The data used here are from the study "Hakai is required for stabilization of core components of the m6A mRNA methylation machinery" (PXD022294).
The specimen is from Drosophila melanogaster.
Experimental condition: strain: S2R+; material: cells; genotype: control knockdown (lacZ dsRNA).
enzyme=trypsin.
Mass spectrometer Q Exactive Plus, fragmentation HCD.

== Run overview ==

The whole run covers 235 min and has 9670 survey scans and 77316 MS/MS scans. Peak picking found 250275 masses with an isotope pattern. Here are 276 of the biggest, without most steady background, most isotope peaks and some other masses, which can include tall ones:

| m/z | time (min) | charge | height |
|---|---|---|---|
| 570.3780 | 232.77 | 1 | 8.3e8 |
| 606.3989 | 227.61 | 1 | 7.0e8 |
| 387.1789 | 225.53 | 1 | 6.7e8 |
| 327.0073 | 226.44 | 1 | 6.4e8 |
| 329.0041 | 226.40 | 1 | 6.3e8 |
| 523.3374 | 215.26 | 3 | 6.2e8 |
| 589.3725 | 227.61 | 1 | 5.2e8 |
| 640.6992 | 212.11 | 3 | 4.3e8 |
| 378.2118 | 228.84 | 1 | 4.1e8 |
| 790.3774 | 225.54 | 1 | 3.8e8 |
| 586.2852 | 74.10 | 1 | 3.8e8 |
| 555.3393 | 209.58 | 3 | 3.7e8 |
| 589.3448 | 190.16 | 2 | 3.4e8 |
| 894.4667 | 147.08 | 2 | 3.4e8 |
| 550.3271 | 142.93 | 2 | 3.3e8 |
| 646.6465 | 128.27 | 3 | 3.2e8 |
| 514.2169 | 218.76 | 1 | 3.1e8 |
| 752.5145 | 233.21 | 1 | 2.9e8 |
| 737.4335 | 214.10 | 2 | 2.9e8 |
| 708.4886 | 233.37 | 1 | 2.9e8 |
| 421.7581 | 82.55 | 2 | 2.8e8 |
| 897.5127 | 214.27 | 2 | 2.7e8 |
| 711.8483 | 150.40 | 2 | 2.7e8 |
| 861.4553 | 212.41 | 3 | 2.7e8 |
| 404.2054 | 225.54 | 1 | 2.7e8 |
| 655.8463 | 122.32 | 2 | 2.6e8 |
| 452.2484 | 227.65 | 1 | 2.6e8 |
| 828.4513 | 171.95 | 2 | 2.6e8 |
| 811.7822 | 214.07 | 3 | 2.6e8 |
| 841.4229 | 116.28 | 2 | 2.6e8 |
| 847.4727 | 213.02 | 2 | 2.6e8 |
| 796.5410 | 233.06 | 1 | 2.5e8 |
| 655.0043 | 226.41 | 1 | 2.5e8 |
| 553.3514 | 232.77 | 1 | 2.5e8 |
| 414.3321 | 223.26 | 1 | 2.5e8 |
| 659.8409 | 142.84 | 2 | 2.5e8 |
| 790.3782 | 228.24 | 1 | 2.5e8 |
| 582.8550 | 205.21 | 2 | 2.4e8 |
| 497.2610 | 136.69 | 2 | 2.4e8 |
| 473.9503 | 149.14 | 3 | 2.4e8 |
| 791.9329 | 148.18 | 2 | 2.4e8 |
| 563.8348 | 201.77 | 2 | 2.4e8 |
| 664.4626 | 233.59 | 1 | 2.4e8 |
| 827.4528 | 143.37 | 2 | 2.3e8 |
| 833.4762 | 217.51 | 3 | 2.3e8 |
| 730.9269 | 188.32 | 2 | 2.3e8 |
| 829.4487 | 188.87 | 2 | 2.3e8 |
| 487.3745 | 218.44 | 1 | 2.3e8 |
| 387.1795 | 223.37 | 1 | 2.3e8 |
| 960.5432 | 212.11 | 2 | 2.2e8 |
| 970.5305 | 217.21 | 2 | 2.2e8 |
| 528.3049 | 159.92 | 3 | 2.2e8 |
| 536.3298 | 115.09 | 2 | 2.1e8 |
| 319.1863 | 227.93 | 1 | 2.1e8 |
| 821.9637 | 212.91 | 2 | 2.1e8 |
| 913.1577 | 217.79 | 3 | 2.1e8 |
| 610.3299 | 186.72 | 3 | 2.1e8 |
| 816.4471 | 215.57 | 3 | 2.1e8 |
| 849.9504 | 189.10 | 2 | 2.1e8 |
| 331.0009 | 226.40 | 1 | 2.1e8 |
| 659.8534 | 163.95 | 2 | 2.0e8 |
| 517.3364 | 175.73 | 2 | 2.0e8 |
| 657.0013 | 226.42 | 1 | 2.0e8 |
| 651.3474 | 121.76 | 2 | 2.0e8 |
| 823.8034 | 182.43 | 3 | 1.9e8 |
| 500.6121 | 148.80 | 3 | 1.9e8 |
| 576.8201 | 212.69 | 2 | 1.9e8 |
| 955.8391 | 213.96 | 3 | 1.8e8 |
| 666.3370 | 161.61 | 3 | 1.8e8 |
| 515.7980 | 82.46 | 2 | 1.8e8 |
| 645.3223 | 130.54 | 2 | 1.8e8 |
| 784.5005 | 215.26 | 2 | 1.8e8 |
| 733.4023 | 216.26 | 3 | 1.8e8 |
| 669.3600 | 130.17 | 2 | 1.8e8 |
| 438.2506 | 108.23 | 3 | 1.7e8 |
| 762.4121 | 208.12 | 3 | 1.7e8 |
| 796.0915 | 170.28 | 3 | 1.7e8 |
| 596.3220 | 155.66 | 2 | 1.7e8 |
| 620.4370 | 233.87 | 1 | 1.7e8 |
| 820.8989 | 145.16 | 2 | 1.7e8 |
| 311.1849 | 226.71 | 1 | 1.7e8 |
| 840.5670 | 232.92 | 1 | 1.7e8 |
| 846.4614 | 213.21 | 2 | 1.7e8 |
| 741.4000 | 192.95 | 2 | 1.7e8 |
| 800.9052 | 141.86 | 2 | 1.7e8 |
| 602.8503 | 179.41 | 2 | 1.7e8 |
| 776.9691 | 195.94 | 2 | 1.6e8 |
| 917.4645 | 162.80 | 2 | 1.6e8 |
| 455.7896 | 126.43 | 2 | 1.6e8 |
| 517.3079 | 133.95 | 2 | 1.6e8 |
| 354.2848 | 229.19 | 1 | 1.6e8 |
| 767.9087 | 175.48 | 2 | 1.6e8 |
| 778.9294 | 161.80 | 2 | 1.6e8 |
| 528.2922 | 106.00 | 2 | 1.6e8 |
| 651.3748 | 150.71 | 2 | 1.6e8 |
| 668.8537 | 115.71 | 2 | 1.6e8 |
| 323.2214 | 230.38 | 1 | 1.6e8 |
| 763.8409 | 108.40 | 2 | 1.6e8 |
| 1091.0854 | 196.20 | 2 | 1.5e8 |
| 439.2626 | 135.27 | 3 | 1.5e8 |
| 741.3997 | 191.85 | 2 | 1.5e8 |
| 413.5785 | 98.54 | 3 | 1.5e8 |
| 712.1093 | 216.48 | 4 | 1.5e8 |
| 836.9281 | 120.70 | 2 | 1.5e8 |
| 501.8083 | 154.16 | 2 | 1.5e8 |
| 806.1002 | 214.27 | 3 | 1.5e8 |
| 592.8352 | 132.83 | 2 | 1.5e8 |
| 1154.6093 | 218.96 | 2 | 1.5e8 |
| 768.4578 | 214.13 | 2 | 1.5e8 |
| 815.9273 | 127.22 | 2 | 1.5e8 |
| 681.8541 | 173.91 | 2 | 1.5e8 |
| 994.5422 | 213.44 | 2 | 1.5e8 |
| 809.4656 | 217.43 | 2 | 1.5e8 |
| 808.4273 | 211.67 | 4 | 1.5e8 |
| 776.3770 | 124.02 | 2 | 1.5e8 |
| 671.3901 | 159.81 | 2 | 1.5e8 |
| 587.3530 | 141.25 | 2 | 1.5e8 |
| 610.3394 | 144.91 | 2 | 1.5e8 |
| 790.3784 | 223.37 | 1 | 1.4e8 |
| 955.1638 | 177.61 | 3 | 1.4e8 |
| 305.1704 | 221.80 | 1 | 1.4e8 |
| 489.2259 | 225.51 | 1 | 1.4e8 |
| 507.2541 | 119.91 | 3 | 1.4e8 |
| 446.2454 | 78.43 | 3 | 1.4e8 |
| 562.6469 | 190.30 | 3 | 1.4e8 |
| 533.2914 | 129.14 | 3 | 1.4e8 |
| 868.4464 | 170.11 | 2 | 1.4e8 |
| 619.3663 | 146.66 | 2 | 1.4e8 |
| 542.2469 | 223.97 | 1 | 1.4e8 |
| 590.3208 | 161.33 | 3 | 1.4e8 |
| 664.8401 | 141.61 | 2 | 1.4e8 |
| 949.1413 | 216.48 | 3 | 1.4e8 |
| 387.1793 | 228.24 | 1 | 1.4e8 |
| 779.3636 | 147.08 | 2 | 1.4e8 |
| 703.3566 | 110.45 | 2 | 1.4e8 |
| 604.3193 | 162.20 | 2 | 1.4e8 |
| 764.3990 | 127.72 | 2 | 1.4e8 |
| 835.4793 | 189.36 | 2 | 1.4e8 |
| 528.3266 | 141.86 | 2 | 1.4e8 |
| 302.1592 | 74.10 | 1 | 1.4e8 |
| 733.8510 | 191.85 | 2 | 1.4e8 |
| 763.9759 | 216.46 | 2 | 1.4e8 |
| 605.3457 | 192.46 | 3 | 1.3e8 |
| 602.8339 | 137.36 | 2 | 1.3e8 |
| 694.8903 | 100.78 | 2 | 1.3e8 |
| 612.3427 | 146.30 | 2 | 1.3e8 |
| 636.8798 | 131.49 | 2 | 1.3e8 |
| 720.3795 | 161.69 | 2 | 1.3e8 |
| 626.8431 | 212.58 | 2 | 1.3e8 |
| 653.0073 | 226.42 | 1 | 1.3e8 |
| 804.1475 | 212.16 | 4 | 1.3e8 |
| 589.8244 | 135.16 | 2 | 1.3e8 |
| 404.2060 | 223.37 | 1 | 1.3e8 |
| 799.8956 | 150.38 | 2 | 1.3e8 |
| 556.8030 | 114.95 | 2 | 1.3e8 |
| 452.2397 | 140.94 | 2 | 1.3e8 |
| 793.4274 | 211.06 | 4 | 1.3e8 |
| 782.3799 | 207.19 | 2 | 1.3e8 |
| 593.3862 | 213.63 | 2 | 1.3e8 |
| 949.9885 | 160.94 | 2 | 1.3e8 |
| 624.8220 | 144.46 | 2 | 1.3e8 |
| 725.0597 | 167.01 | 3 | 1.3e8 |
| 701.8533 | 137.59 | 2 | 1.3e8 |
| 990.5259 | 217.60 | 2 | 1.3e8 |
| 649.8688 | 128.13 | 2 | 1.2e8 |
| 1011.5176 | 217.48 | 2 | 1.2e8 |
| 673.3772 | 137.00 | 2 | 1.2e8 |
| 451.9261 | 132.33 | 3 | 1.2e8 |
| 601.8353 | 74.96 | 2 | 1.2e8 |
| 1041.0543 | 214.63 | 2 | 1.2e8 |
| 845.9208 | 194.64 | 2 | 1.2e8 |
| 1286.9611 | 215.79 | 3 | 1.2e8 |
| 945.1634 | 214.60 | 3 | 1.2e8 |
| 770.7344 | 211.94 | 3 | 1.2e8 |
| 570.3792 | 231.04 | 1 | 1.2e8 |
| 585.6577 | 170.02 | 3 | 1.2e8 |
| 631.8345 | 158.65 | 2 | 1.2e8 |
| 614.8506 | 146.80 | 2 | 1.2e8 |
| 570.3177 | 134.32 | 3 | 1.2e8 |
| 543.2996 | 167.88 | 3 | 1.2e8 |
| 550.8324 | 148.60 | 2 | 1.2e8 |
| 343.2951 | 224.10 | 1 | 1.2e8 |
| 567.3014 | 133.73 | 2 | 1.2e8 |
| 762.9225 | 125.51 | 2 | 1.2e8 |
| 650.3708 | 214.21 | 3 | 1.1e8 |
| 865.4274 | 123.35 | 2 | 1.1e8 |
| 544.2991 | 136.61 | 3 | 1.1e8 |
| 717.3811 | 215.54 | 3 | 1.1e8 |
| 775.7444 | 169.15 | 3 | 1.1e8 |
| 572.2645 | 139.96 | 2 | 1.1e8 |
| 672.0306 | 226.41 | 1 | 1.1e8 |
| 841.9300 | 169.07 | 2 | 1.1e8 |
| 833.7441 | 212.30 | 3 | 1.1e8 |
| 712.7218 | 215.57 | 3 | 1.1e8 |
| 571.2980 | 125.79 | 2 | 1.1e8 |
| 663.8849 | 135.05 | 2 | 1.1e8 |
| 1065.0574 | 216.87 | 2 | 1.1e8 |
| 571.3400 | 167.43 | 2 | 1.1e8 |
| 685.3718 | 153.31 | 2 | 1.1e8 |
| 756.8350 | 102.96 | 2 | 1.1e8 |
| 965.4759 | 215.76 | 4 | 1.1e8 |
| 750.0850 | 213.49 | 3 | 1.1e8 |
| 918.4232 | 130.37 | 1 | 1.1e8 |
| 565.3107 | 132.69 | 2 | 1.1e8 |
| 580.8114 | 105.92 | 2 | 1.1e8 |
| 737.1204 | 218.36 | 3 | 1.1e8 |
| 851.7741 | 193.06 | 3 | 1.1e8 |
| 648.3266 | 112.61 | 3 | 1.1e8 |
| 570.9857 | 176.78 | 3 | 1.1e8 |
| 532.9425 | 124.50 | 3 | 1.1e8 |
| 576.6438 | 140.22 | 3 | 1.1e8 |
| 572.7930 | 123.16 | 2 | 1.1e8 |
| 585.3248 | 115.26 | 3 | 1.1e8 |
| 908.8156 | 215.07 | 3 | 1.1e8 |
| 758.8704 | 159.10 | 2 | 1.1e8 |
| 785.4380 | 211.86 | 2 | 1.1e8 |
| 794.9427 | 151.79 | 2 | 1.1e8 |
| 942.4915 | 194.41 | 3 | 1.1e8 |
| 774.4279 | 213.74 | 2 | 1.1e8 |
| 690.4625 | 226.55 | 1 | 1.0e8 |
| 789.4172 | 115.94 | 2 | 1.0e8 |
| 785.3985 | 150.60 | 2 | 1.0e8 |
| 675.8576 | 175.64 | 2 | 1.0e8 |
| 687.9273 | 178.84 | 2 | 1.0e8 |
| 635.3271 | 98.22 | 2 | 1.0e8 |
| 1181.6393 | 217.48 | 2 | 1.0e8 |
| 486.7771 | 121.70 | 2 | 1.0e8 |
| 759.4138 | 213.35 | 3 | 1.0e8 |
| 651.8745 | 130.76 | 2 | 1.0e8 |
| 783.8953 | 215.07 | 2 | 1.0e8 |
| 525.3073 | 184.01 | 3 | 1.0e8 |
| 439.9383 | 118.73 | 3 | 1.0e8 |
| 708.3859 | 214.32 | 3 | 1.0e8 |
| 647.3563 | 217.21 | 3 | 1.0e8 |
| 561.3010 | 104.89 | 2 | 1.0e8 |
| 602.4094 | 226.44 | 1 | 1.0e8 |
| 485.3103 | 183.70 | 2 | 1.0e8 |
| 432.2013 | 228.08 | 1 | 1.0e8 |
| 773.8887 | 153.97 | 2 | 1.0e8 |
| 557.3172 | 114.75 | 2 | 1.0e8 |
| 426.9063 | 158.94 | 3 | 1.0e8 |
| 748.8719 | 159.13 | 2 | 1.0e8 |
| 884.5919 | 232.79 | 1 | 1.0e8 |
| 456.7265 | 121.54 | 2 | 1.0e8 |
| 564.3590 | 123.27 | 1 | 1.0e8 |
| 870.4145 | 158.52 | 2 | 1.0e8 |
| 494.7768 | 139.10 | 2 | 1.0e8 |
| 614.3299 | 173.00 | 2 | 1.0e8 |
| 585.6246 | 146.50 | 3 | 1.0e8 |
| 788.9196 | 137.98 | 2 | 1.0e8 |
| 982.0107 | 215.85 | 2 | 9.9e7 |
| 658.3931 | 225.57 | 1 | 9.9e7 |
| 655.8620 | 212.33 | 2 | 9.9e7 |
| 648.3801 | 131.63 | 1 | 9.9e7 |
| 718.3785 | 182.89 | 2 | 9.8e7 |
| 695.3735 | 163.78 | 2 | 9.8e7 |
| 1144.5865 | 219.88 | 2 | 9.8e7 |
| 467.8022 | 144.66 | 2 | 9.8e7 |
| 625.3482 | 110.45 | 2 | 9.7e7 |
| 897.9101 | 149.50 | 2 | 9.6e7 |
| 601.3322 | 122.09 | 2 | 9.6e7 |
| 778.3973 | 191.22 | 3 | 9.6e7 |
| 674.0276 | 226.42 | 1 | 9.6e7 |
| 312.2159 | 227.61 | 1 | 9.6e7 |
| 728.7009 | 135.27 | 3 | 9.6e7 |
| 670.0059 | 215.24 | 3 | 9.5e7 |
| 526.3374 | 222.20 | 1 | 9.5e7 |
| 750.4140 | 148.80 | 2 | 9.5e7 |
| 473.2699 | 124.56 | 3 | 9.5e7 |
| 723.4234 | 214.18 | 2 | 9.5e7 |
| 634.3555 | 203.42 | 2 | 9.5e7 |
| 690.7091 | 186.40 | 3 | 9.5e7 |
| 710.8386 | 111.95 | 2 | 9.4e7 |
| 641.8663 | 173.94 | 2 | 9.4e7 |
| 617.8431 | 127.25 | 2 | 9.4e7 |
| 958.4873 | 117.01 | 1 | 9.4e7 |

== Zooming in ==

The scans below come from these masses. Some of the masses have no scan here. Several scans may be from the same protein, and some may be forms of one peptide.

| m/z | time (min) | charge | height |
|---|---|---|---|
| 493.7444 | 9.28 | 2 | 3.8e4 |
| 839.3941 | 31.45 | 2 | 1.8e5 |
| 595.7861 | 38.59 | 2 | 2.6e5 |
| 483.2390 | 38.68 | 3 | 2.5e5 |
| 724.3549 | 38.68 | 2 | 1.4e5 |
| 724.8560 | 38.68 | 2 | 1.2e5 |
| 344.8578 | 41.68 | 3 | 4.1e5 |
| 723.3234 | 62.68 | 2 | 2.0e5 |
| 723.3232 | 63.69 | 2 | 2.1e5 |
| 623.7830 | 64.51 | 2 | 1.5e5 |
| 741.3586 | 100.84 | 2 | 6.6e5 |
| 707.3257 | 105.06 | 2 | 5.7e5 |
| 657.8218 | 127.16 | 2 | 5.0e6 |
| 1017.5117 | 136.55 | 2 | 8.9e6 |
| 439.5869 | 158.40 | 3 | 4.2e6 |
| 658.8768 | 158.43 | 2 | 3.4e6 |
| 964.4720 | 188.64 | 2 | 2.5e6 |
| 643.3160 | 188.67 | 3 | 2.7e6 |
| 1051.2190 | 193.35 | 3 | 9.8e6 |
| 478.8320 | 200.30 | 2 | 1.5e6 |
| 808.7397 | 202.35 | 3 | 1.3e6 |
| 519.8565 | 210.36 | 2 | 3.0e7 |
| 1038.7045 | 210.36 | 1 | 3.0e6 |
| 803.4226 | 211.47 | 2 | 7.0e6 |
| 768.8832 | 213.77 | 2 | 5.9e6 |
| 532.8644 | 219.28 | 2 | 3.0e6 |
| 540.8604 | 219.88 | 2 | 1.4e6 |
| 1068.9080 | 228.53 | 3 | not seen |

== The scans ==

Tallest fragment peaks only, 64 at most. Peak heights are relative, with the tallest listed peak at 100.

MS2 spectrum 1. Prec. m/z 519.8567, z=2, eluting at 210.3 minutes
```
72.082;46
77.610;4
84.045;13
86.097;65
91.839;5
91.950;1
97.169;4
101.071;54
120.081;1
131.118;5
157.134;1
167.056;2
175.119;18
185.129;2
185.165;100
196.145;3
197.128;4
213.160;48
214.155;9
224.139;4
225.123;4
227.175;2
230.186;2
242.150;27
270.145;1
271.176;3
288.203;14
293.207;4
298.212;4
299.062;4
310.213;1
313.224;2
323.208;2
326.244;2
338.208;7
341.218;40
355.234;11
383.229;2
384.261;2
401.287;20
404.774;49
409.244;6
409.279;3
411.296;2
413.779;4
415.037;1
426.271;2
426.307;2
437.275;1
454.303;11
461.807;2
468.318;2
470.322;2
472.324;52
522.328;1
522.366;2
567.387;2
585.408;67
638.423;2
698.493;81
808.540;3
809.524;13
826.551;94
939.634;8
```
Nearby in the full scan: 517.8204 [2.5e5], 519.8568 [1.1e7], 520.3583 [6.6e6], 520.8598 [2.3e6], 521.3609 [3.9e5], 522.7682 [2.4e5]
Peaks accounted for:
ion	m/z
y1	175.119
y2	288.203
y3	401.287
y4	472.324
y5	585.408
y5²⁺	293.207
y6	698.493
y7	826.551
y7²⁺	413.779
y8	939.634
y8²⁺	470.322
b2	213.160
b3	341.218
b4	454.303
b5	567.387
b6	638.423
y2-NH3	271.176
y3-NH3	384.261
y7-NH3	809.524
y8-NH3²⁺	461.807
b3-H2O	323.208
b4-NH3	437.275
a2	185.165
a3	313.224
a4	426.307
int(LA-CO)	157.134
int(LA)	185.129
int(LQ-CO)	214.155
int(LL)	227.175
int(LQ)	242.150
int(LLA)	298.212
int(LQL)	355.234
int(LLAI)	411.296
int(QLLA)	426.271
int(LQLL)	468.318
immonium V	72.082
immonium Q-NH3	84.045
immonium L/I	86.097
immonium Q	101.071
Proposed peptides:
1. VLQLLAILR | 99%
Protein: Solute carrier family 66 member 3 (Dmel\CG1265, Q9VZF3)

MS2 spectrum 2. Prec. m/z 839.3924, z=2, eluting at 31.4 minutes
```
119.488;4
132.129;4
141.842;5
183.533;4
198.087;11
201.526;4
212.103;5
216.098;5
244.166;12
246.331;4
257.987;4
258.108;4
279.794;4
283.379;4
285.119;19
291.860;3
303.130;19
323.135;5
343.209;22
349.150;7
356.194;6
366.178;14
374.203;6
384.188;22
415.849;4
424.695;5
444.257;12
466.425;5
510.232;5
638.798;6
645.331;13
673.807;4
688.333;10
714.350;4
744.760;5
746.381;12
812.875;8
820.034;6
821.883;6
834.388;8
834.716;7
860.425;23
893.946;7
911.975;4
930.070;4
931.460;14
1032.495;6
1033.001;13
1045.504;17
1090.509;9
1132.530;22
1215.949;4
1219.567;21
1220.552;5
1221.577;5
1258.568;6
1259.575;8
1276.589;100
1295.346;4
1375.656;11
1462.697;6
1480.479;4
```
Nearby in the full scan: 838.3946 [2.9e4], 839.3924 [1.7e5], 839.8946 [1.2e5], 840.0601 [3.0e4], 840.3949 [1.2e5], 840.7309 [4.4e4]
Peaks accounted for:
ion	m/z
y3	343.209
y4	444.257
y6	645.331
y7	746.381
y8	860.425
y9	931.460
y10	1045.504
y11	1132.530
y12	1219.567
y13	1276.589
y13²⁺	638.798
y14	1375.656
y14²⁺	688.333
y15	1462.697
b3	216.098
b4	303.130
y13-H2O	1258.568
b3-H2O	198.087
b4-H2O	285.119
b5-H2O	384.188
y13-H2O 13C	1259.575
Proposed peptides:
1. GSASVGSSNANTSNTPAR | 99%
Protein: Transcription factor kayak, isoforms A/B/F (kay, P21525)

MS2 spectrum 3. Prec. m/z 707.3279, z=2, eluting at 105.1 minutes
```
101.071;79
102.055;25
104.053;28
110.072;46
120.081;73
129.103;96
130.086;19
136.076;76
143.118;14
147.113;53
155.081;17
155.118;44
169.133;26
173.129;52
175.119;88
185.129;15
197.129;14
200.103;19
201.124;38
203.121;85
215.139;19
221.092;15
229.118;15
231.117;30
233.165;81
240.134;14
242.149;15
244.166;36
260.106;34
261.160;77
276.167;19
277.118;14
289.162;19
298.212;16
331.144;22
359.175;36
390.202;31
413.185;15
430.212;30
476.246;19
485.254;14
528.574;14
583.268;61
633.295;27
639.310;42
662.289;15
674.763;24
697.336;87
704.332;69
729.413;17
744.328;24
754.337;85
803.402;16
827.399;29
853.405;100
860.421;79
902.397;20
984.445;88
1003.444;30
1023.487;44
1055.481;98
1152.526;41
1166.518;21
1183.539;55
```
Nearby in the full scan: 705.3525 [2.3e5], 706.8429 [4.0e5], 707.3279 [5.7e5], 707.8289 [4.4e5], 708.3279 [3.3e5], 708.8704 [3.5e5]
Peaks accounted for:
ion	m/z
y1	175.119
y4	476.246
y5	639.310
y6	754.337
y7	853.405
y8	984.445
y9	1055.481
y10	1183.539
b2	231.117
b3	359.175
b4	430.212
y10-NH3	1166.518
y10-H2O²⁺	583.268
b4-NH3	413.185
a2	203.121
int(MQA)	331.144
immonium Q	101.071
immonium E	102.055
immonium M	104.053
immonium Y	136.076
Proposed peptides:
1. VMQAMVDYTAER | 99%
Protein: Obelus (obe, Q9VF56)

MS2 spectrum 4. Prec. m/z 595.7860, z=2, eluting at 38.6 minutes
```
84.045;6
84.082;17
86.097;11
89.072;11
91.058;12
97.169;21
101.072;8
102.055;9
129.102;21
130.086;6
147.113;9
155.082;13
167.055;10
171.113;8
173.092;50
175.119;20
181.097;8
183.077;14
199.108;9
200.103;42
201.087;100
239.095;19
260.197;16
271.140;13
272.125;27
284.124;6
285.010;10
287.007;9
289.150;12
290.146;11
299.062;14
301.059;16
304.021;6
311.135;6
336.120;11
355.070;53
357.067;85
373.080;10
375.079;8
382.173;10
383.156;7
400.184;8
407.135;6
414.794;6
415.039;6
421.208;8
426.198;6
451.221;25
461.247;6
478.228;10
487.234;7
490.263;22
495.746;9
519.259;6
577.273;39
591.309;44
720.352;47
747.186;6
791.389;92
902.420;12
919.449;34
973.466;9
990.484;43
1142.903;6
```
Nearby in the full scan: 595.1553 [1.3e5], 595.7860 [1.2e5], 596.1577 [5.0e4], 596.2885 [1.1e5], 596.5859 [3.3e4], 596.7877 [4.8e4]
Peaks accounted for:
ion	m/z
y1	175.119
y2	290.146
y4	490.263
y5	591.309
y6	720.352
y7	791.389
y8	919.449
y9	990.484
y9²⁺	495.746
b2	201.087
b3	272.125
b4	400.184
y8-NH3	902.420
y8-H2O²⁺	451.221
y9-NH3	973.466
y9-NH3²⁺	487.234
b2-H2O	183.077
b4-H2O	382.173
b4-NH3	383.156
a2	173.092
int(AQ)	200.103
int(AQA)	271.140
immonium E-H2O	84.045
immonium L/I	86.097
immonium Q	101.072
immonium E	102.055
Proposed peptides:
1. AEAQAETSIDR | 99%
Protein: RE22038p (Dmel\CG2202, Q9VZ63)

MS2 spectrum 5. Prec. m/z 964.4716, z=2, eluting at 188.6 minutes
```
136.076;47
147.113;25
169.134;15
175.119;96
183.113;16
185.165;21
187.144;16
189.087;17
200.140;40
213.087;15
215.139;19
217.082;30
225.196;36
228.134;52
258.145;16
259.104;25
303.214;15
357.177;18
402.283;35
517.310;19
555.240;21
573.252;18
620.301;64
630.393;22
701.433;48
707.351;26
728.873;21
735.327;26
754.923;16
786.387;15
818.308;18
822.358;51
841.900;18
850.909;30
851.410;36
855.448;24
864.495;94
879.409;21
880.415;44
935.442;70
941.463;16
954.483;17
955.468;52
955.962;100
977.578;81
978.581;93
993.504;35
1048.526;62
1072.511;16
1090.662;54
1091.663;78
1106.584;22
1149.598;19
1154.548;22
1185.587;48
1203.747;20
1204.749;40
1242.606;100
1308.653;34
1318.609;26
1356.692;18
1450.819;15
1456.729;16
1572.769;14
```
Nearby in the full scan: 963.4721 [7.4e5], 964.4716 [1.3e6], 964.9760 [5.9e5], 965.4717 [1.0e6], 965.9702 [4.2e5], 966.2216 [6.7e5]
Peaks accounted for:
ion	m/z
y1	175.119
y5	620.301
y6	735.327
y7	822.358
y8	935.442
y9	1048.526
y10	1185.587
y11	1242.606
y13	1456.729
y13²⁺	728.873
y14²⁺	786.387
y15²⁺	850.909
b2	228.134
b3	357.177
b5	573.252
b8	880.415
b9	993.504
b10	1106.584
b12	1308.653
y15-H2O²⁺	841.900
b5-H2O	555.240
a2	200.140
p-H2O²⁺	955.468
p-NH3²⁺	955.962
int(TL-CO)	187.144
int(DT-CO)	189.087
int(TL)	215.139
int(DT)	217.082
y15²⁺ 13C	851.410
Proposed peptides:
1. NIEDTLGHLLSDTQTDR | 99%
Protein: Transcription factor kayak, isoforms A/B/F (kay, P21525)

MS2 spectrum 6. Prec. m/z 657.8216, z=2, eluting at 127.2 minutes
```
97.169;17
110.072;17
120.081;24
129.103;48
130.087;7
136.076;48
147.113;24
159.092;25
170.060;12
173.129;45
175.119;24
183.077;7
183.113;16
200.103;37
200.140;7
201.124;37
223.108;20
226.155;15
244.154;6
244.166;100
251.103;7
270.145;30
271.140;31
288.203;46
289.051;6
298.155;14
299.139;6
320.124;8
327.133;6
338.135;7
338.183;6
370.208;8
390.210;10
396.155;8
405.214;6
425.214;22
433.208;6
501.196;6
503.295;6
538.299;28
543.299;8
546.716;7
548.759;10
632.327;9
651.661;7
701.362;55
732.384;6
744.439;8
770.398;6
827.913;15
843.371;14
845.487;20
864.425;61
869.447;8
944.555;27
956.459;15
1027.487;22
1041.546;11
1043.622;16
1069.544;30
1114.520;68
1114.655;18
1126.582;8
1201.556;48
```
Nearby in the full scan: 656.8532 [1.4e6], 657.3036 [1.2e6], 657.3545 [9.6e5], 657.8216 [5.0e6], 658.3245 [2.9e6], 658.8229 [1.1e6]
Peaks accounted for:
ion	m/z
y1	175.119
y2	338.183
y3	425.214
y4	538.299
y5	701.362
y6	864.425
y7	1027.487
y8	1114.520
y9	1201.556
b2	201.124
y8-H2O²⁺	548.759
b2-H2O	183.113
b3-H2O	270.145
b4-H2O	433.208
a2	173.129
int(SY-CO)	223.108
int(SY)	251.103
int(YY-CO)	299.139
int(SSY-H2O)	320.124
int(YY)	327.133
int(SSY)	338.135
int(SSYY)	501.196
immonium Y	136.076
Proposed peptides:
1. ISSYYYLSYR | 99%
Protein: Obelus (obe, Q9VF56)

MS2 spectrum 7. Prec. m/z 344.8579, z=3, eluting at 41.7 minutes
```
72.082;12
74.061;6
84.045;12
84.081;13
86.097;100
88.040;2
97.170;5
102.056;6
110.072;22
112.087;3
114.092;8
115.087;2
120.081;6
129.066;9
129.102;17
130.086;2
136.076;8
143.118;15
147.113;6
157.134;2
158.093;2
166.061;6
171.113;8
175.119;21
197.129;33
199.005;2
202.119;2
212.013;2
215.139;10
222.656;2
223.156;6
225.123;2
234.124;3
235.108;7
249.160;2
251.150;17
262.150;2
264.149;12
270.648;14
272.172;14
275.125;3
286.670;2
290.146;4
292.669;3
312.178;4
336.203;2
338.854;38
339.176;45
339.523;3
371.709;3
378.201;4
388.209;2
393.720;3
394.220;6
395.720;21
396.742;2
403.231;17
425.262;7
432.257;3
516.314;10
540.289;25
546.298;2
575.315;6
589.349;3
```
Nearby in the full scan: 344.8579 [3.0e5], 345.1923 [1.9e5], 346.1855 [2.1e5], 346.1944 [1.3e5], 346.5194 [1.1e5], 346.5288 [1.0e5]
Peaks accounted for: none made
Proposed peptides: unassigned

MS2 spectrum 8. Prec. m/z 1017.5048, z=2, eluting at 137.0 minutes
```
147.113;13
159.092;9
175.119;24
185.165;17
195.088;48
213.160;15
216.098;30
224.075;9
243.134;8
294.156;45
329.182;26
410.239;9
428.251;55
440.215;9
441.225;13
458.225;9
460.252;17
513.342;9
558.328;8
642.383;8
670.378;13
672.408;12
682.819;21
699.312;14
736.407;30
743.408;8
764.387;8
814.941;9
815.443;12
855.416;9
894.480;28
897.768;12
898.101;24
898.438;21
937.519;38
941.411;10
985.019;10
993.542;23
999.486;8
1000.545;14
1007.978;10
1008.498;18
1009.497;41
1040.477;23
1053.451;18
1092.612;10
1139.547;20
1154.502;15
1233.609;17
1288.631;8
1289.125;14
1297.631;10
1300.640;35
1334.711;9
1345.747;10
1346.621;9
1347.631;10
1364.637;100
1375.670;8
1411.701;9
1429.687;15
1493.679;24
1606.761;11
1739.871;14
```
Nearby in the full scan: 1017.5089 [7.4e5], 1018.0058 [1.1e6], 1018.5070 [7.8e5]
Peaks accounted for:
ion	m/z
y1	175.119
y9	1053.451
y10	1154.502
y12	1364.637
y12²⁺	682.819
y13	1493.679
y14	1606.761
b2	213.160
b4	428.251
b6	670.378
y12-CH4SO	1300.640
y12-H2O	1346.621
y13-CH4SO	1429.687
b4-H2O	410.239
a2	185.165
a6	642.383
p-H2O²⁺	1008.498
int(SQL)	329.182
int(SQLE)	458.225
y12-H2O 13C	1347.631
Proposed peptides:
1. LVSQLEPLTTM(ox)DTVDAER | 90%
Protein: RE22038p (Dmel\CG2202, Q9VZ63)
Likely also present: GHVFEENQVVGTPM(ox)FVVK, charge 2, m/z 1017.01; its peaks: y1 147.113, b2 195.088, b3 294.156, b4 441.225, b6 699.312, y6 736.407, y8 894.480, b8 941.411, y9 993.542, b9 1040.477, y10 1092.612, b10 1139.547, y12 1334.711, y15 1739.871

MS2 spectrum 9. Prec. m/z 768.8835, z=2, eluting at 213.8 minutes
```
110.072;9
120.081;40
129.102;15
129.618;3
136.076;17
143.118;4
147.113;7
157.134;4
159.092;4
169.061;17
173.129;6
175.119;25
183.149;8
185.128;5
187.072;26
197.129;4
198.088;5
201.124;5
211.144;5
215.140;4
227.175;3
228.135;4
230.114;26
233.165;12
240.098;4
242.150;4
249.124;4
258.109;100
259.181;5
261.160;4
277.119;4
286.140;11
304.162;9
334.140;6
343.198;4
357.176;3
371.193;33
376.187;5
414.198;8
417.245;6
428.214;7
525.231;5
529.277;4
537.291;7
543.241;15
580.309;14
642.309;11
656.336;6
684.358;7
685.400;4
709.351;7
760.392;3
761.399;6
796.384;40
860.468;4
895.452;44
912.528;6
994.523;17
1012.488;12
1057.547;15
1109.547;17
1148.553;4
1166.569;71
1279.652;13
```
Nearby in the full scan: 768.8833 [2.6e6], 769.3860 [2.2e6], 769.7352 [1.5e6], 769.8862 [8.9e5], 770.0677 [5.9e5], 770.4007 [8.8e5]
Peaks accounted for:
ion	m/z
y1	175.119
y2	304.162
y3	417.245
y4	580.309
y5	709.351
y6	796.384
y7	895.452
y8	994.523
y9	1109.547
y10	1166.569
y11	1279.652
b2	187.072
b3	258.109
b4	371.193
b5	428.214
b6	543.241
b7	642.309
y10-H2O	1148.553
b2-H2O	169.061
b3-H2O	240.098
b6-H2O	525.231
a3	230.114
a4	343.198
int(AL-CO)	157.134
int(AL)	185.128
int(GAL)	242.150
int(LGD)	286.140
int(ALGD)	357.176
immonium Y	136.076
Proposed peptides:
1. (ac)-SGALGDVVSEYLER | 99%
Protein: Solute carrier family 66 member 3 (Dmel\CG1265, Q9VZF3)

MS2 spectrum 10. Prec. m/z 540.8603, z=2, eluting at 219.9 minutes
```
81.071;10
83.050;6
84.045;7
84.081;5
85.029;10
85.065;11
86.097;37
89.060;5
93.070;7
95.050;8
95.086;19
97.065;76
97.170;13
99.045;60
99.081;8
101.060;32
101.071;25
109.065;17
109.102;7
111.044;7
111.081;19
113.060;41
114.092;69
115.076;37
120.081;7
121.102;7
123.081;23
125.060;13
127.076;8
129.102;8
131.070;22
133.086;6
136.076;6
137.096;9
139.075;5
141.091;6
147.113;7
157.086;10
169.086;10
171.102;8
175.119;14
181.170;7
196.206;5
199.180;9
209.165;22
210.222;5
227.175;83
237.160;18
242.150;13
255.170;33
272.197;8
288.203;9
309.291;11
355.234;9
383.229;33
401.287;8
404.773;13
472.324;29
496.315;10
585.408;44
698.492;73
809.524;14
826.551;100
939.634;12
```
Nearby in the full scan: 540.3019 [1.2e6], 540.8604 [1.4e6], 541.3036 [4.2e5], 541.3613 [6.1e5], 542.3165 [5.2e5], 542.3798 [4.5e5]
Compared with scan 1, the neutral mass is about 42.01 Da heavier. The peaks in common include that scan's y1, y2, y3, y4, y5, y6, y7 and y8. Moved by the same mass: that scan's b2 to 255.170, b3 to 383.229, b4 to 496.315.
Peaks accounted for:
ion	m/z
y1	175.119
y2	288.203
y3	401.287
y4	472.324
y5	585.408
y6	698.492
y7	826.551
y8	939.634
b2	255.170
b3	383.229
b4	496.315
y7-NH3	809.524
b2-H2O	237.160
a1	114.092
a2	227.175
a3	355.234
int(LQ)	242.150
immonium Q-NH3	84.045
immonium L/I	86.097
immonium Q	101.071
Proposed peptides:
1. (ac)-VLQLLAILR | 85%
Protein: Solute carrier family 66 member 3 (Dmel\CG1265, Q9VZF3)

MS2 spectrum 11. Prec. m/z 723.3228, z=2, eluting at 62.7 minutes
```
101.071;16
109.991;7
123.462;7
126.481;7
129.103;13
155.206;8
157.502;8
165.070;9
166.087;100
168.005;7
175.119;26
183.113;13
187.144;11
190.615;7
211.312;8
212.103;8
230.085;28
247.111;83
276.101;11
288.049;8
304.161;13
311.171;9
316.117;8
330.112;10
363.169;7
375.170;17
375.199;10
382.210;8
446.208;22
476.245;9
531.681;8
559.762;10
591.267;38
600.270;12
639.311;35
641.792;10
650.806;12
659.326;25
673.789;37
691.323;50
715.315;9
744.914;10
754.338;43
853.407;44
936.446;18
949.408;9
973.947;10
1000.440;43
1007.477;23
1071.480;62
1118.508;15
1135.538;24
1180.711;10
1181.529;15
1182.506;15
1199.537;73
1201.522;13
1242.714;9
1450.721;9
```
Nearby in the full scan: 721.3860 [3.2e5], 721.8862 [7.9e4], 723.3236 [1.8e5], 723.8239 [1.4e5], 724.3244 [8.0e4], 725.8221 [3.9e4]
Against scan 3, the neutral mass is about 31.99 Da heavier. Recurring here: that scan's y1, y4, y5, y6 and y7.
Peaks accounted for:
ion	m/z
y1	175.119
y2	304.161
y3	375.199
y4	476.245
y5	639.311
y6	754.338
y7	853.407
y8	1000.440
y9	1071.480
y10	1199.537
y10²⁺	600.270
y11²⁺	673.789
b2	247.111
b3	375.170
b4	446.208
y8-CH4SO	936.446
y9-CH4SO	1007.477
y10-CH4SO	1135.538
y10-H2O	1181.529
y10-NH3	1182.506
y10-H2O²⁺	591.267
y11-CH4SO²⁺	641.792
b2-CH4SO	183.113
b3-CH4SO	311.171
b4-CH4SO	382.210
p-CH4SO²⁺	691.323
int(M(ox)Q)	276.101
immonium Q	101.071
Proposed peptides:
1. VM(ox)QAM(ox)VDYTAER | 99%
Protein: Obelus (obe, Q9VF56)

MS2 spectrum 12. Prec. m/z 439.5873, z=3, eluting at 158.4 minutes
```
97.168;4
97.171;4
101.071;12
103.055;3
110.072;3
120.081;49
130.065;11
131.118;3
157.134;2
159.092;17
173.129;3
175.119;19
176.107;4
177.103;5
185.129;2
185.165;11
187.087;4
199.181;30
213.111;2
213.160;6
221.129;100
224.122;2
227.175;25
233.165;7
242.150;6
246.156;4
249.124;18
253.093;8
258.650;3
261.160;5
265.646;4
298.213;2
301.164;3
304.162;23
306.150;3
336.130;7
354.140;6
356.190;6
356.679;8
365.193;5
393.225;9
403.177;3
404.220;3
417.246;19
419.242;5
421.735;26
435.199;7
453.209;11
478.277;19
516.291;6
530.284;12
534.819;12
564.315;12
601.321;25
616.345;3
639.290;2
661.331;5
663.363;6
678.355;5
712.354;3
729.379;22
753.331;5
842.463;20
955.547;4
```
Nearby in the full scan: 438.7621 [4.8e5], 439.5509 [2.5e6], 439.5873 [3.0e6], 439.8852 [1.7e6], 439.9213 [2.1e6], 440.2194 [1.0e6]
Peaks accounted for:
ion	m/z
y1	175.119
y2	246.156
y3	393.225
y4	530.284
y4²⁺	265.646
y5	601.321
y5²⁺	301.164
y6	729.379
y6²⁺	365.193
y7	842.463
y7²⁺	421.735
y8	955.547
y8²⁺	478.277
y9²⁺	534.819
b2	249.124
y6-NH3	712.354
y6-NH3²⁺	356.679
a2	221.129
int(LL-CO)	199.181
int(LL)	227.175
int(FL-CO)	233.165
int(LQ)	242.150
int(FL)	261.160
immonium Q	101.071
immonium H	110.072
immonium F	120.081
Proposed peptides:
1. TFLLLQAHFAR | 99%
Protein: Obelus (obe, Q9VF56)
Likely also present: DHTVWNFLER, charge 3, m/z 439.55; its peaks: b2 253.093, y2 304.162, b3 354.140, y3 417.246, b4 453.209, y4 564.315, b5 639.290, y5 678.355, b6 753.331

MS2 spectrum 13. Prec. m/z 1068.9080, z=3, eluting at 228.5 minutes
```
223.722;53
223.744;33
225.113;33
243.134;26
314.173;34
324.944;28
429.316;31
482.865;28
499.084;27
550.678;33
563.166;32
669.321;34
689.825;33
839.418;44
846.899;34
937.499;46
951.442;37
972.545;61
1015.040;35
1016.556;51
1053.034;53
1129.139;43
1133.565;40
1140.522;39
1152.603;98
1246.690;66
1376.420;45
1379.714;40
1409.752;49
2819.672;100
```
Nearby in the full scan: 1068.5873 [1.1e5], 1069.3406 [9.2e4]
Peaks accounted for: none made
Proposed peptides: none found

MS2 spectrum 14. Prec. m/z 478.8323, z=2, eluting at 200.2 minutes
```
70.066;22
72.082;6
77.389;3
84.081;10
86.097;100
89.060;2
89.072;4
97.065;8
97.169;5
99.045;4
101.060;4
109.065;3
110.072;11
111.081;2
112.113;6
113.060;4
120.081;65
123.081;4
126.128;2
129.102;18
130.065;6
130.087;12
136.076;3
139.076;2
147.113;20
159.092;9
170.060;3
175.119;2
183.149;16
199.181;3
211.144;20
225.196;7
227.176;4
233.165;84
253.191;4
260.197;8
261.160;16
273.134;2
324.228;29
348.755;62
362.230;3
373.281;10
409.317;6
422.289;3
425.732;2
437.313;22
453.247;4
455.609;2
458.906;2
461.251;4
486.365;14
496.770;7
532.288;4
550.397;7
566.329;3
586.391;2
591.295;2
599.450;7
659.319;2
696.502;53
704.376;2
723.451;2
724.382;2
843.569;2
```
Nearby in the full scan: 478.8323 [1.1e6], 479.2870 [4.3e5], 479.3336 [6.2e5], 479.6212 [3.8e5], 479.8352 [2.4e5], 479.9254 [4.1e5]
Peaks accounted for:
ion	m/z
y1	147.113
y2	260.197
y3	373.281
y4	486.365
y5	599.450
y6	696.502
y6²⁺	348.755
y7	843.569
y7²⁺	422.289
b2	261.160
y1-H2O	129.102
y1-NH3	130.087
a2	233.165
int(PI-CO)	183.149
int(II-CO)	199.181
int(PI)	211.144
int(II)	227.176
int(PII)	324.228
int(PIII)	437.313
int(PIIIL)	550.397
immonium P	70.066
immonium K-NH3	84.081
immonium L/I	86.097
immonium F	120.081
Proposed peptides:
1. LFPIIILK | 99%
Protein: Solute carrier family 66 member 3 (Dmel\CG1265, Q9VZF3)

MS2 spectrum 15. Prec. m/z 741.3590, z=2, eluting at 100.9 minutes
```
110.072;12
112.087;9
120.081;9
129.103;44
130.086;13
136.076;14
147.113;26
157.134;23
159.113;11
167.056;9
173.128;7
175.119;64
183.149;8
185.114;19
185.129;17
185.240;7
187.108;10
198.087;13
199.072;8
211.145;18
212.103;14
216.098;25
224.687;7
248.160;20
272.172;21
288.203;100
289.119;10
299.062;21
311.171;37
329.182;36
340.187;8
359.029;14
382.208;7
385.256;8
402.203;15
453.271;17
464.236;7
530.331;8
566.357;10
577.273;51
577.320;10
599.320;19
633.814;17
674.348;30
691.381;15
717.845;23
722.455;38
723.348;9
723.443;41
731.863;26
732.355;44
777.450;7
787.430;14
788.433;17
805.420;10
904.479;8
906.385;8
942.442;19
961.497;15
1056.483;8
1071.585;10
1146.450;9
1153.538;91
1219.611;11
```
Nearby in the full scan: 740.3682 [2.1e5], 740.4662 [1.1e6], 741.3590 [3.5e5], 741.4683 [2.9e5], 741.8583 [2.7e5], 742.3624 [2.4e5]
Peaks accounted for:
ion	m/z
y1	147.113
y2	248.160
y4	464.236
y5	577.320
y8	942.442
y9	1056.483
y10	1153.538
y10²⁺	577.273
y11²⁺	633.814
b2	216.098
b3	329.182
y1-H2O	129.103
y1-NH3	130.086
b2-H2O	198.087
b2-NH3	199.072
b3-H2O	311.171
p-H2O²⁺	732.355
immonium Y	136.076
Proposed peptides:
1. QSLPNSDYLTDTK | 99%
Protein: Obelus (obe, Q9VF56)

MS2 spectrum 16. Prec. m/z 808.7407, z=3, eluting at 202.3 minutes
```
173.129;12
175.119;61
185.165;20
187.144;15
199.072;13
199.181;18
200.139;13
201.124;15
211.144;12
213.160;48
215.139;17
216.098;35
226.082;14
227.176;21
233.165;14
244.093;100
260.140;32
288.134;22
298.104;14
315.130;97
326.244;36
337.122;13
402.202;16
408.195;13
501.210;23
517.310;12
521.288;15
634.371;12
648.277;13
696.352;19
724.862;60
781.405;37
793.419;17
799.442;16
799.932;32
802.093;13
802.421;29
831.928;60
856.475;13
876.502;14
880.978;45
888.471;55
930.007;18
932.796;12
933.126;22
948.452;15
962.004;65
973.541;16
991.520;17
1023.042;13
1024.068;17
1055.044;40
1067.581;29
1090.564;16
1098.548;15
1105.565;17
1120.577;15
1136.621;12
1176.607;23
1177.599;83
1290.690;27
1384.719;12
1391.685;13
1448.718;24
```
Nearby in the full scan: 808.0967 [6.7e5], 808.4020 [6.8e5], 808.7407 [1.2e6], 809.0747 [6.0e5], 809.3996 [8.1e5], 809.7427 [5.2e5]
Peaks accounted for:
ion	m/z
y1	175.119
y4	521.288
y5	634.371
y7	876.502
y8	991.520
y9	1105.565
y10	1176.607
y12	1391.685
y12²⁺	696.352
y13	1448.718
y13²⁺	724.862
y14²⁺	781.405
y15²⁺	831.928
y16²⁺	888.471
y17²⁺	962.004
y18²⁺	1055.044
y19²⁺	1090.564
b2	244.093
b3	315.130
b4	501.210
b5	648.277
y13-CH4SO	1384.719
y15-CH4SO²⁺	799.932
y16-CH4SO²⁺	856.475
y17-CH4SO²⁺	930.007
y18-CH4SO²⁺	1023.042
b2-H2O	226.082
b3-NH3	298.104
a2	216.098
int(LT-CO)	187.144
int(LL-CO)	199.181
int(LT)	215.139
int(LL)	227.176
Proposed peptides:
1. NEAWFLTLGSQANDELLAM(ox)KR with an M+1 precursor | 99%
Protein: Obelus (obe, Q9VF56)

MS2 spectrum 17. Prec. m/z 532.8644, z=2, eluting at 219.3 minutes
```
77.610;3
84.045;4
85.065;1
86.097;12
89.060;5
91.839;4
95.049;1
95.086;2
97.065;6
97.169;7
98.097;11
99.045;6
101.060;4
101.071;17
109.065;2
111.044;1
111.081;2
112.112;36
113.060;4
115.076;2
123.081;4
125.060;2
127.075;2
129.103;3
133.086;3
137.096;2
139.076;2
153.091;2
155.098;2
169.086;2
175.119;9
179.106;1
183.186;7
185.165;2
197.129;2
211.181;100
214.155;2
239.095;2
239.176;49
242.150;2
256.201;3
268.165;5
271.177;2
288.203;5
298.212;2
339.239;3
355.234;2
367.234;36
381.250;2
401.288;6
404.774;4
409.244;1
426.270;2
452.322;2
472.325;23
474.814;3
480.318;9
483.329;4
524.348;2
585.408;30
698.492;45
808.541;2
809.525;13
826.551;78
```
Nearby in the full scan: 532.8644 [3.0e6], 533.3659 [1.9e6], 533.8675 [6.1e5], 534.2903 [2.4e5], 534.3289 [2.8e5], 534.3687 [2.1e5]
Against scan 1, the neutral mass is about 26.02 Da heavier. The peaks in common include scan 1's y1, y2, y3, y4, y5, y6 and y7. Shifted by that mass: that scan's b2 to 239.176, b3 to 367.234, b4 to 480.318.
Peaks accounted for:
ion	m/z
y1	175.119
y2	288.203
y3	401.288
y4	472.325
y5	585.408
y6	698.492
y7	826.551
b2	239.176
b3	367.234
b4	480.318
y2-NH3	271.177
y7-NH3	809.525
a1	98.097
a2	211.181
a3	339.239
a4	452.322
p-NH3²⁺	524.348
int(LQ-CO)	214.155
int(LQ)	242.150
int(LLA)	298.212
int(LQL)	355.234
int(QLLA)	426.270
immonium Q-NH3	84.045
immonium L/I	86.097
immonium Q	101.071
Proposed peptides:
1. (+26)-VLQLLAILR | 80%
Protein: Solute carrier family 66 member 3 (Dmel\CG1265, Q9VZF3), if the peptide is right

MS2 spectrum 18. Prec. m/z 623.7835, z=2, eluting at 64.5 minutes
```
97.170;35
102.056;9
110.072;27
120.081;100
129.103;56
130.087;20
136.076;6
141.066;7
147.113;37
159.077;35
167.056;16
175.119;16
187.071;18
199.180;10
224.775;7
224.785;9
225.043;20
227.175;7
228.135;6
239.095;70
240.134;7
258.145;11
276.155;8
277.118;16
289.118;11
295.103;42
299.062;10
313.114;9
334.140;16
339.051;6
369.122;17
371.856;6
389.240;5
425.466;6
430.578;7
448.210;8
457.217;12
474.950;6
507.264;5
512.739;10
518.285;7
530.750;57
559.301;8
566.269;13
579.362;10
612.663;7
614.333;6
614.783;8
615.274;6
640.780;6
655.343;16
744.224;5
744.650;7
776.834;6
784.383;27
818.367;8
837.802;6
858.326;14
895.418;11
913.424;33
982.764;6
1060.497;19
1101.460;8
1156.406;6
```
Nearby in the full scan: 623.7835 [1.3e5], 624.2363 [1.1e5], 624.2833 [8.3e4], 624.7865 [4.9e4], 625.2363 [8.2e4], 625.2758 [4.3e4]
Peaks accounted for:
ion	m/z
y1	147.113
y2	276.155
y3	389.240
y4	518.285
y5	655.343
y6	784.383
y7	913.424
y7²⁺	457.217
y8	1060.497
y8²⁺	530.750
y9²⁺	566.269
b2	187.071
b3	334.140
b7	858.326
y1-H2O	129.103
y1-NH3	130.087
y2-H2O	258.145
y7-H2O	895.418
y7-H2O²⁺	448.210
a2	159.077
p-H2O²⁺	614.783
p-NH3²⁺	615.274
int(FE)	277.118
immonium E	102.056
immonium H	110.072
immonium F	120.081
Proposed peptides:
1. DAFEEHEIEK | 99%
Protein: Obelus (obe, Q9VF56)

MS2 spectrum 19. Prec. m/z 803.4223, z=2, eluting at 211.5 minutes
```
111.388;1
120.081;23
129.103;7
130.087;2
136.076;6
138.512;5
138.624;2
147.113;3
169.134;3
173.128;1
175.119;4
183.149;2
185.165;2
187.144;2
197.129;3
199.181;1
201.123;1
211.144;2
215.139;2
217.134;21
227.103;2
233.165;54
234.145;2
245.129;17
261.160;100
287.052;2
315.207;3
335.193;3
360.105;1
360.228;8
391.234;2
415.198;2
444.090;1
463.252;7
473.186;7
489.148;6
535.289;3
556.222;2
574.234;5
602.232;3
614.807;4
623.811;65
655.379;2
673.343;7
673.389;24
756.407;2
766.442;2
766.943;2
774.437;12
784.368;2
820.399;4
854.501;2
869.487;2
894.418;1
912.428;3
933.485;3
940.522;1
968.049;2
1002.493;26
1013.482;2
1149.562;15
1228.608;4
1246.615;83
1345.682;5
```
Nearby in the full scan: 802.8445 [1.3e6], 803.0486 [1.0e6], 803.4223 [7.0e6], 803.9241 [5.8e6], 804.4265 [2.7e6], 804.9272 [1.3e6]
Peaks accounted for:
ion	m/z
y1	147.113
y2	234.145
y3	335.193
y5	463.252
y7	673.389
y8	774.437
y9	1002.493
y10	1149.562
y11	1246.615
y11²⁺	623.811
y12	1345.682
y12²⁺	673.343
b2	261.160
b3	360.228
y1-H2O	129.103
y1-NH3	130.087
y7-H2O	655.379
y11-H2O	1228.608
y11-H2O²⁺	614.807
a2	233.165
int(VP-CO)	169.134
int(PI-CO)	183.149
int(VP)	197.129
int(PI)	211.144
int(PF-CO)	217.134
int(PF)	245.129
int(PFC(nem))	473.186
int(PFC(nem)T)	574.234
int(PFC(nem)TPI)	784.368
immonium F	120.081
Proposed peptides:
1. FLVPFC(nem)TPIGATSK | 99%
Protein: Solute carrier family 66 member 3 (Dmel\CG1265, Q9VZF3)

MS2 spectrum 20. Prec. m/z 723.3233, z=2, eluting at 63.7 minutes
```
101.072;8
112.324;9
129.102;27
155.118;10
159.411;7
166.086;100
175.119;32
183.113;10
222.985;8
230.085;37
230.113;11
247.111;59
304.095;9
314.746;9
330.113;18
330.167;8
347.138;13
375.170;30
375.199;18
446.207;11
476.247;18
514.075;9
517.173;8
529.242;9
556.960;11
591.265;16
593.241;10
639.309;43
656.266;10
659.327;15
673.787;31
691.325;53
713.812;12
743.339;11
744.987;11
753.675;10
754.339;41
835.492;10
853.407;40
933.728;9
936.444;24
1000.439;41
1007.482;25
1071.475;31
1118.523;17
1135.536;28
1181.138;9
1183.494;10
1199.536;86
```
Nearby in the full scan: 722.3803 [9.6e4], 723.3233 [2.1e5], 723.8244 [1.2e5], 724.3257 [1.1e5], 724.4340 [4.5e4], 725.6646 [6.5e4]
The same precursor as scan 11. Recurring here: that scan's y4, y5, y6, y7, y8, y9, y10 and y11²⁺.
Peaks accounted for:
ion	m/z
y1	175.119
y3	375.199
y4	476.247
y5	639.309
y6	754.339
y7	853.407
y8	1000.439
y9	1071.475
y10	1199.536
y11²⁺	673.787
b2	247.111
b3	375.170
b4	446.207
b5	593.241
y8-CH4SO	936.444
y9-CH4SO	1007.482
y10-CH4SO	1135.536
y10-H2O²⁺	591.265
b2-CH4SO	183.113
b5-CH4SO	529.242
b7-CH4SO	743.339
p-CH4SO²⁺	691.325
int(M(ox)QA)	347.138
immonium Q	101.072
Proposed peptides:
1. VM(ox)QAM(ox)VDYTAER | 99%
Protein: Obelus (obe, Q9VF56)

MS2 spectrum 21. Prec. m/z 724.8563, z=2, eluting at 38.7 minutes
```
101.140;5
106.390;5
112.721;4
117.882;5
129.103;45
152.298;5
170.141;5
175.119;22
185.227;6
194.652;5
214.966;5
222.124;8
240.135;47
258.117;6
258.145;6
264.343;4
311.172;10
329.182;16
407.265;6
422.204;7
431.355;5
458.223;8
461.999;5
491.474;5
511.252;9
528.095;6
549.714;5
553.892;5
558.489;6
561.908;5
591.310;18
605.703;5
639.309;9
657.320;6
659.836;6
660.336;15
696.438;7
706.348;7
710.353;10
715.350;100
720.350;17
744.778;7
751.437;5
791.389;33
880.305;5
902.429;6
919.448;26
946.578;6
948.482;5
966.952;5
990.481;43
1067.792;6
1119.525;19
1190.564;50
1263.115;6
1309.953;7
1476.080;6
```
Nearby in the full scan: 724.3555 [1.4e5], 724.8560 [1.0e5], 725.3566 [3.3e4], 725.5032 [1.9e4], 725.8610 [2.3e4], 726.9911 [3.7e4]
Peaks accounted for:
ion	m/z
y1	175.119
y5	591.310
y6	720.350
y7	791.389
y8	919.448
y9	990.481
y10	1119.525
y11	1190.564
y12²⁺	659.836
b2	258.145
b3	329.182
b4	458.223
b6	657.320
y8-NH3	902.429
b2-H2O	240.135
b3-H2O	311.172
b5-H2O	511.252
b6-H2O	639.309
b7-H2O	710.353
p-H2O²⁺	715.350
y12²⁺ 13C	660.336
Proposed peptides:
1. EKAEAQAETSIDR with an M+1 precursor | 99%
Protein: RE22038p (Dmel\CG2202, Q9VZ63)

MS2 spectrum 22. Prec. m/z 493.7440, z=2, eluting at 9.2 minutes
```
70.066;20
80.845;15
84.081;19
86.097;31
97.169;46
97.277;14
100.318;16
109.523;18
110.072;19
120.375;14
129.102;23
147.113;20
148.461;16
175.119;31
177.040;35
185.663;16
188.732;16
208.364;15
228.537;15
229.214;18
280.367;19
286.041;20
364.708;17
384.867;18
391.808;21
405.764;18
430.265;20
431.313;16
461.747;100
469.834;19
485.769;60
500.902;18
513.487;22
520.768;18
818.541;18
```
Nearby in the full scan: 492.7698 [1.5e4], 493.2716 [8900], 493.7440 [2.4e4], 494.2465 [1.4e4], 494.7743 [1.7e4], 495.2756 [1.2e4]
Peaks accounted for: none made
Proposed peptides: no confident match

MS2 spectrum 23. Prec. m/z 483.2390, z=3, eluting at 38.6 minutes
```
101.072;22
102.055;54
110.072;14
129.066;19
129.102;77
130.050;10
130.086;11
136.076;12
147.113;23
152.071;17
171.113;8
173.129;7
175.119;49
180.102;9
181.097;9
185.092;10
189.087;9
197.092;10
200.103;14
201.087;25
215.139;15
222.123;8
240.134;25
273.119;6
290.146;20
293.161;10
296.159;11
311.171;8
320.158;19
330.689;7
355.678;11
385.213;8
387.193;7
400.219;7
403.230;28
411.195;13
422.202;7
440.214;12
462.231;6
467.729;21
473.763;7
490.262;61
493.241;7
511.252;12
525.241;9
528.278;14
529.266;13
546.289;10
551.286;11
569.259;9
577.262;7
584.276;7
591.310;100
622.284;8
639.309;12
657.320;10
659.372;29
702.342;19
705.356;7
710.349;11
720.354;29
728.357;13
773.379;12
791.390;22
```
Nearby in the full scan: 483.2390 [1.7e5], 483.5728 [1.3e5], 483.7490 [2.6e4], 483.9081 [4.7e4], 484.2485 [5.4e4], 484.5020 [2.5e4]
Relative to scan 4, this peptide measures about 257.14 Da heavier. The peaks in common include that scan's y1, y2, y4, y5, y6 and y7. Shifted by that mass: that scan's b3 to 529.266 (b5 here), b4 to 657.320 (b6 here).
Peaks accounted for:
ion	m/z
y1	175.119
y2	290.146
y3	403.230
y4	490.262
y5	591.310
y5²⁺	296.159
y6	720.354
y7	791.390
b5	529.266
b6	657.320
b7	728.357
y2-NH3	273.119
y6-H2O	702.342
y7-H2O	773.379
y7-H2O²⁺	387.193
b2-H2O	240.134
b3-H2O	311.171
b4-H2O	440.214
b5-H2O	511.252
b6-H2O	639.309
b6-H2O²⁺	320.158
b7-H2O	710.349
b7-H2O²⁺	355.678
a1	102.055
int(TS)	189.087
int(AQ)	200.103
int(AE)	201.087
int(KAEA)	400.219
immonium Q	101.072
Proposed peptides:
1. EKAEAQAETSIDR | 99%
Protein: RE22038p (Dmel\CG2202, Q9VZ63)

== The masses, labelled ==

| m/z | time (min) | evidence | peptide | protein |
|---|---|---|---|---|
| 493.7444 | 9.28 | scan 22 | unknown | - |
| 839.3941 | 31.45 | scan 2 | GSASVGSSNANTSNTPAR | kay |
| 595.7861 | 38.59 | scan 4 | AEAQAETSIDR | RE22038p (Q9VZ63) |
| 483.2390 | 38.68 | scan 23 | EKAEAQAETSIDR | RE22038p (Q9VZ63) |
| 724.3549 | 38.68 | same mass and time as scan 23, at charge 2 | EKAEAQAETSIDR | RE22038p (Q9VZ63) |
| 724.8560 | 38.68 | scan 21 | EKAEAQAETSIDR with an M+1 precursor | RE22038p (Q9VZ63) |
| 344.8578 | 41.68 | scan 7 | unknown | - |
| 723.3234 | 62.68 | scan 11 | VM(ox)QAM(ox)VDYTAER | obe |
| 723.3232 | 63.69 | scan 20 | VM(ox)QAM(ox)VDYTAER | obe |
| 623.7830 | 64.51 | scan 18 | DAFEEHEIEK | obe |
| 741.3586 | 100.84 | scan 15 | QSLPNSDYLTDTK | obe |
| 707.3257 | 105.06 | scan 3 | VMQAMVDYTAER | obe |
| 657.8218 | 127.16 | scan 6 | ISSYYYLSYR | obe |
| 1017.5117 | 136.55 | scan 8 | LVSQLEPLTTM(ox)DTVDAER | RE22038p (Q9VZ63) |
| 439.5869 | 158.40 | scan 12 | TFLLLQAHFAR | obe |
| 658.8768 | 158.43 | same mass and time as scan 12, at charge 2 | TFLLLQAHFAR | obe |
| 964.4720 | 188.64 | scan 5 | NIEDTLGHLLSDTQTDR | kay |
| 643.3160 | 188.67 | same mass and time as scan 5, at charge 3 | NIEDTLGHLLSDTQTDR | kay |
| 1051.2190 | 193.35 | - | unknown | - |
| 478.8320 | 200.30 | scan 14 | LFPIIILK | Solute carrier family 66 member 3 (Q9VZF3) |
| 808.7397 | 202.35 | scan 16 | NEAWFLTLGSQANDELLAM(ox)KR with an M+1 precursor | obe |
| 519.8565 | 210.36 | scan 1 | VLQLLAILR | Solute carrier family 66 member 3 (Q9VZF3) |
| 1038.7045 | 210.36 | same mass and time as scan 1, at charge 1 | VLQLLAILR | Solute carrier family 66 member 3 (Q9VZF3) |
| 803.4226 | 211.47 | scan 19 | FLVPFC(nem)TPIGATSK | Solute carrier family 66 member 3 (Q9VZF3) |
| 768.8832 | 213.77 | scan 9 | (ac)-SGALGDVVSEYLER | Solute carrier family 66 member 3 (Q9VZF3) |
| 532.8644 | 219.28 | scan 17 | (+26)-VLQLLAILR (uncertain) | Solute carrier family 66 member 3 (Q9VZF3), if the peptide is right |
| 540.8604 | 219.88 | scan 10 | (ac)-VLQLLAILR | Solute carrier family 66 member 3 (Q9VZF3) |
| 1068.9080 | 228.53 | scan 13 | unknown | - |

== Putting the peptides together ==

- Scans 1, 9, 10, 14 and 19: 4 peptides of Solute carrier family 66 member 3 (Dmel\CG1265, Q9VZF3). These scans cover residues 2-15 and 128-158 of its 221 residues. Scan 17 may belong here too.
- Scans 2 and 5: 2 peptides of Transcription factor kayak, isoforms A/B/F (kay, P21525). These scans cover residues 259-275 and 383-400 of its 755 residues.
- Scans 3, 6, 11, 12, 15, 16, 18 and 20: 6 peptides of Obelus (obe, Q9VF56). These scans cover residues 1827-1836, 1900-1923, 1932-1943, 2017-2026 and 2110-2130 of its 2183 residues.
- Scans 4, 8, 21 and 23: 3 peptides of RE22038p (Dmel\CG2202, Q9VZ63). These scans cover residues 27-44 and 345-357 of its 889 residues.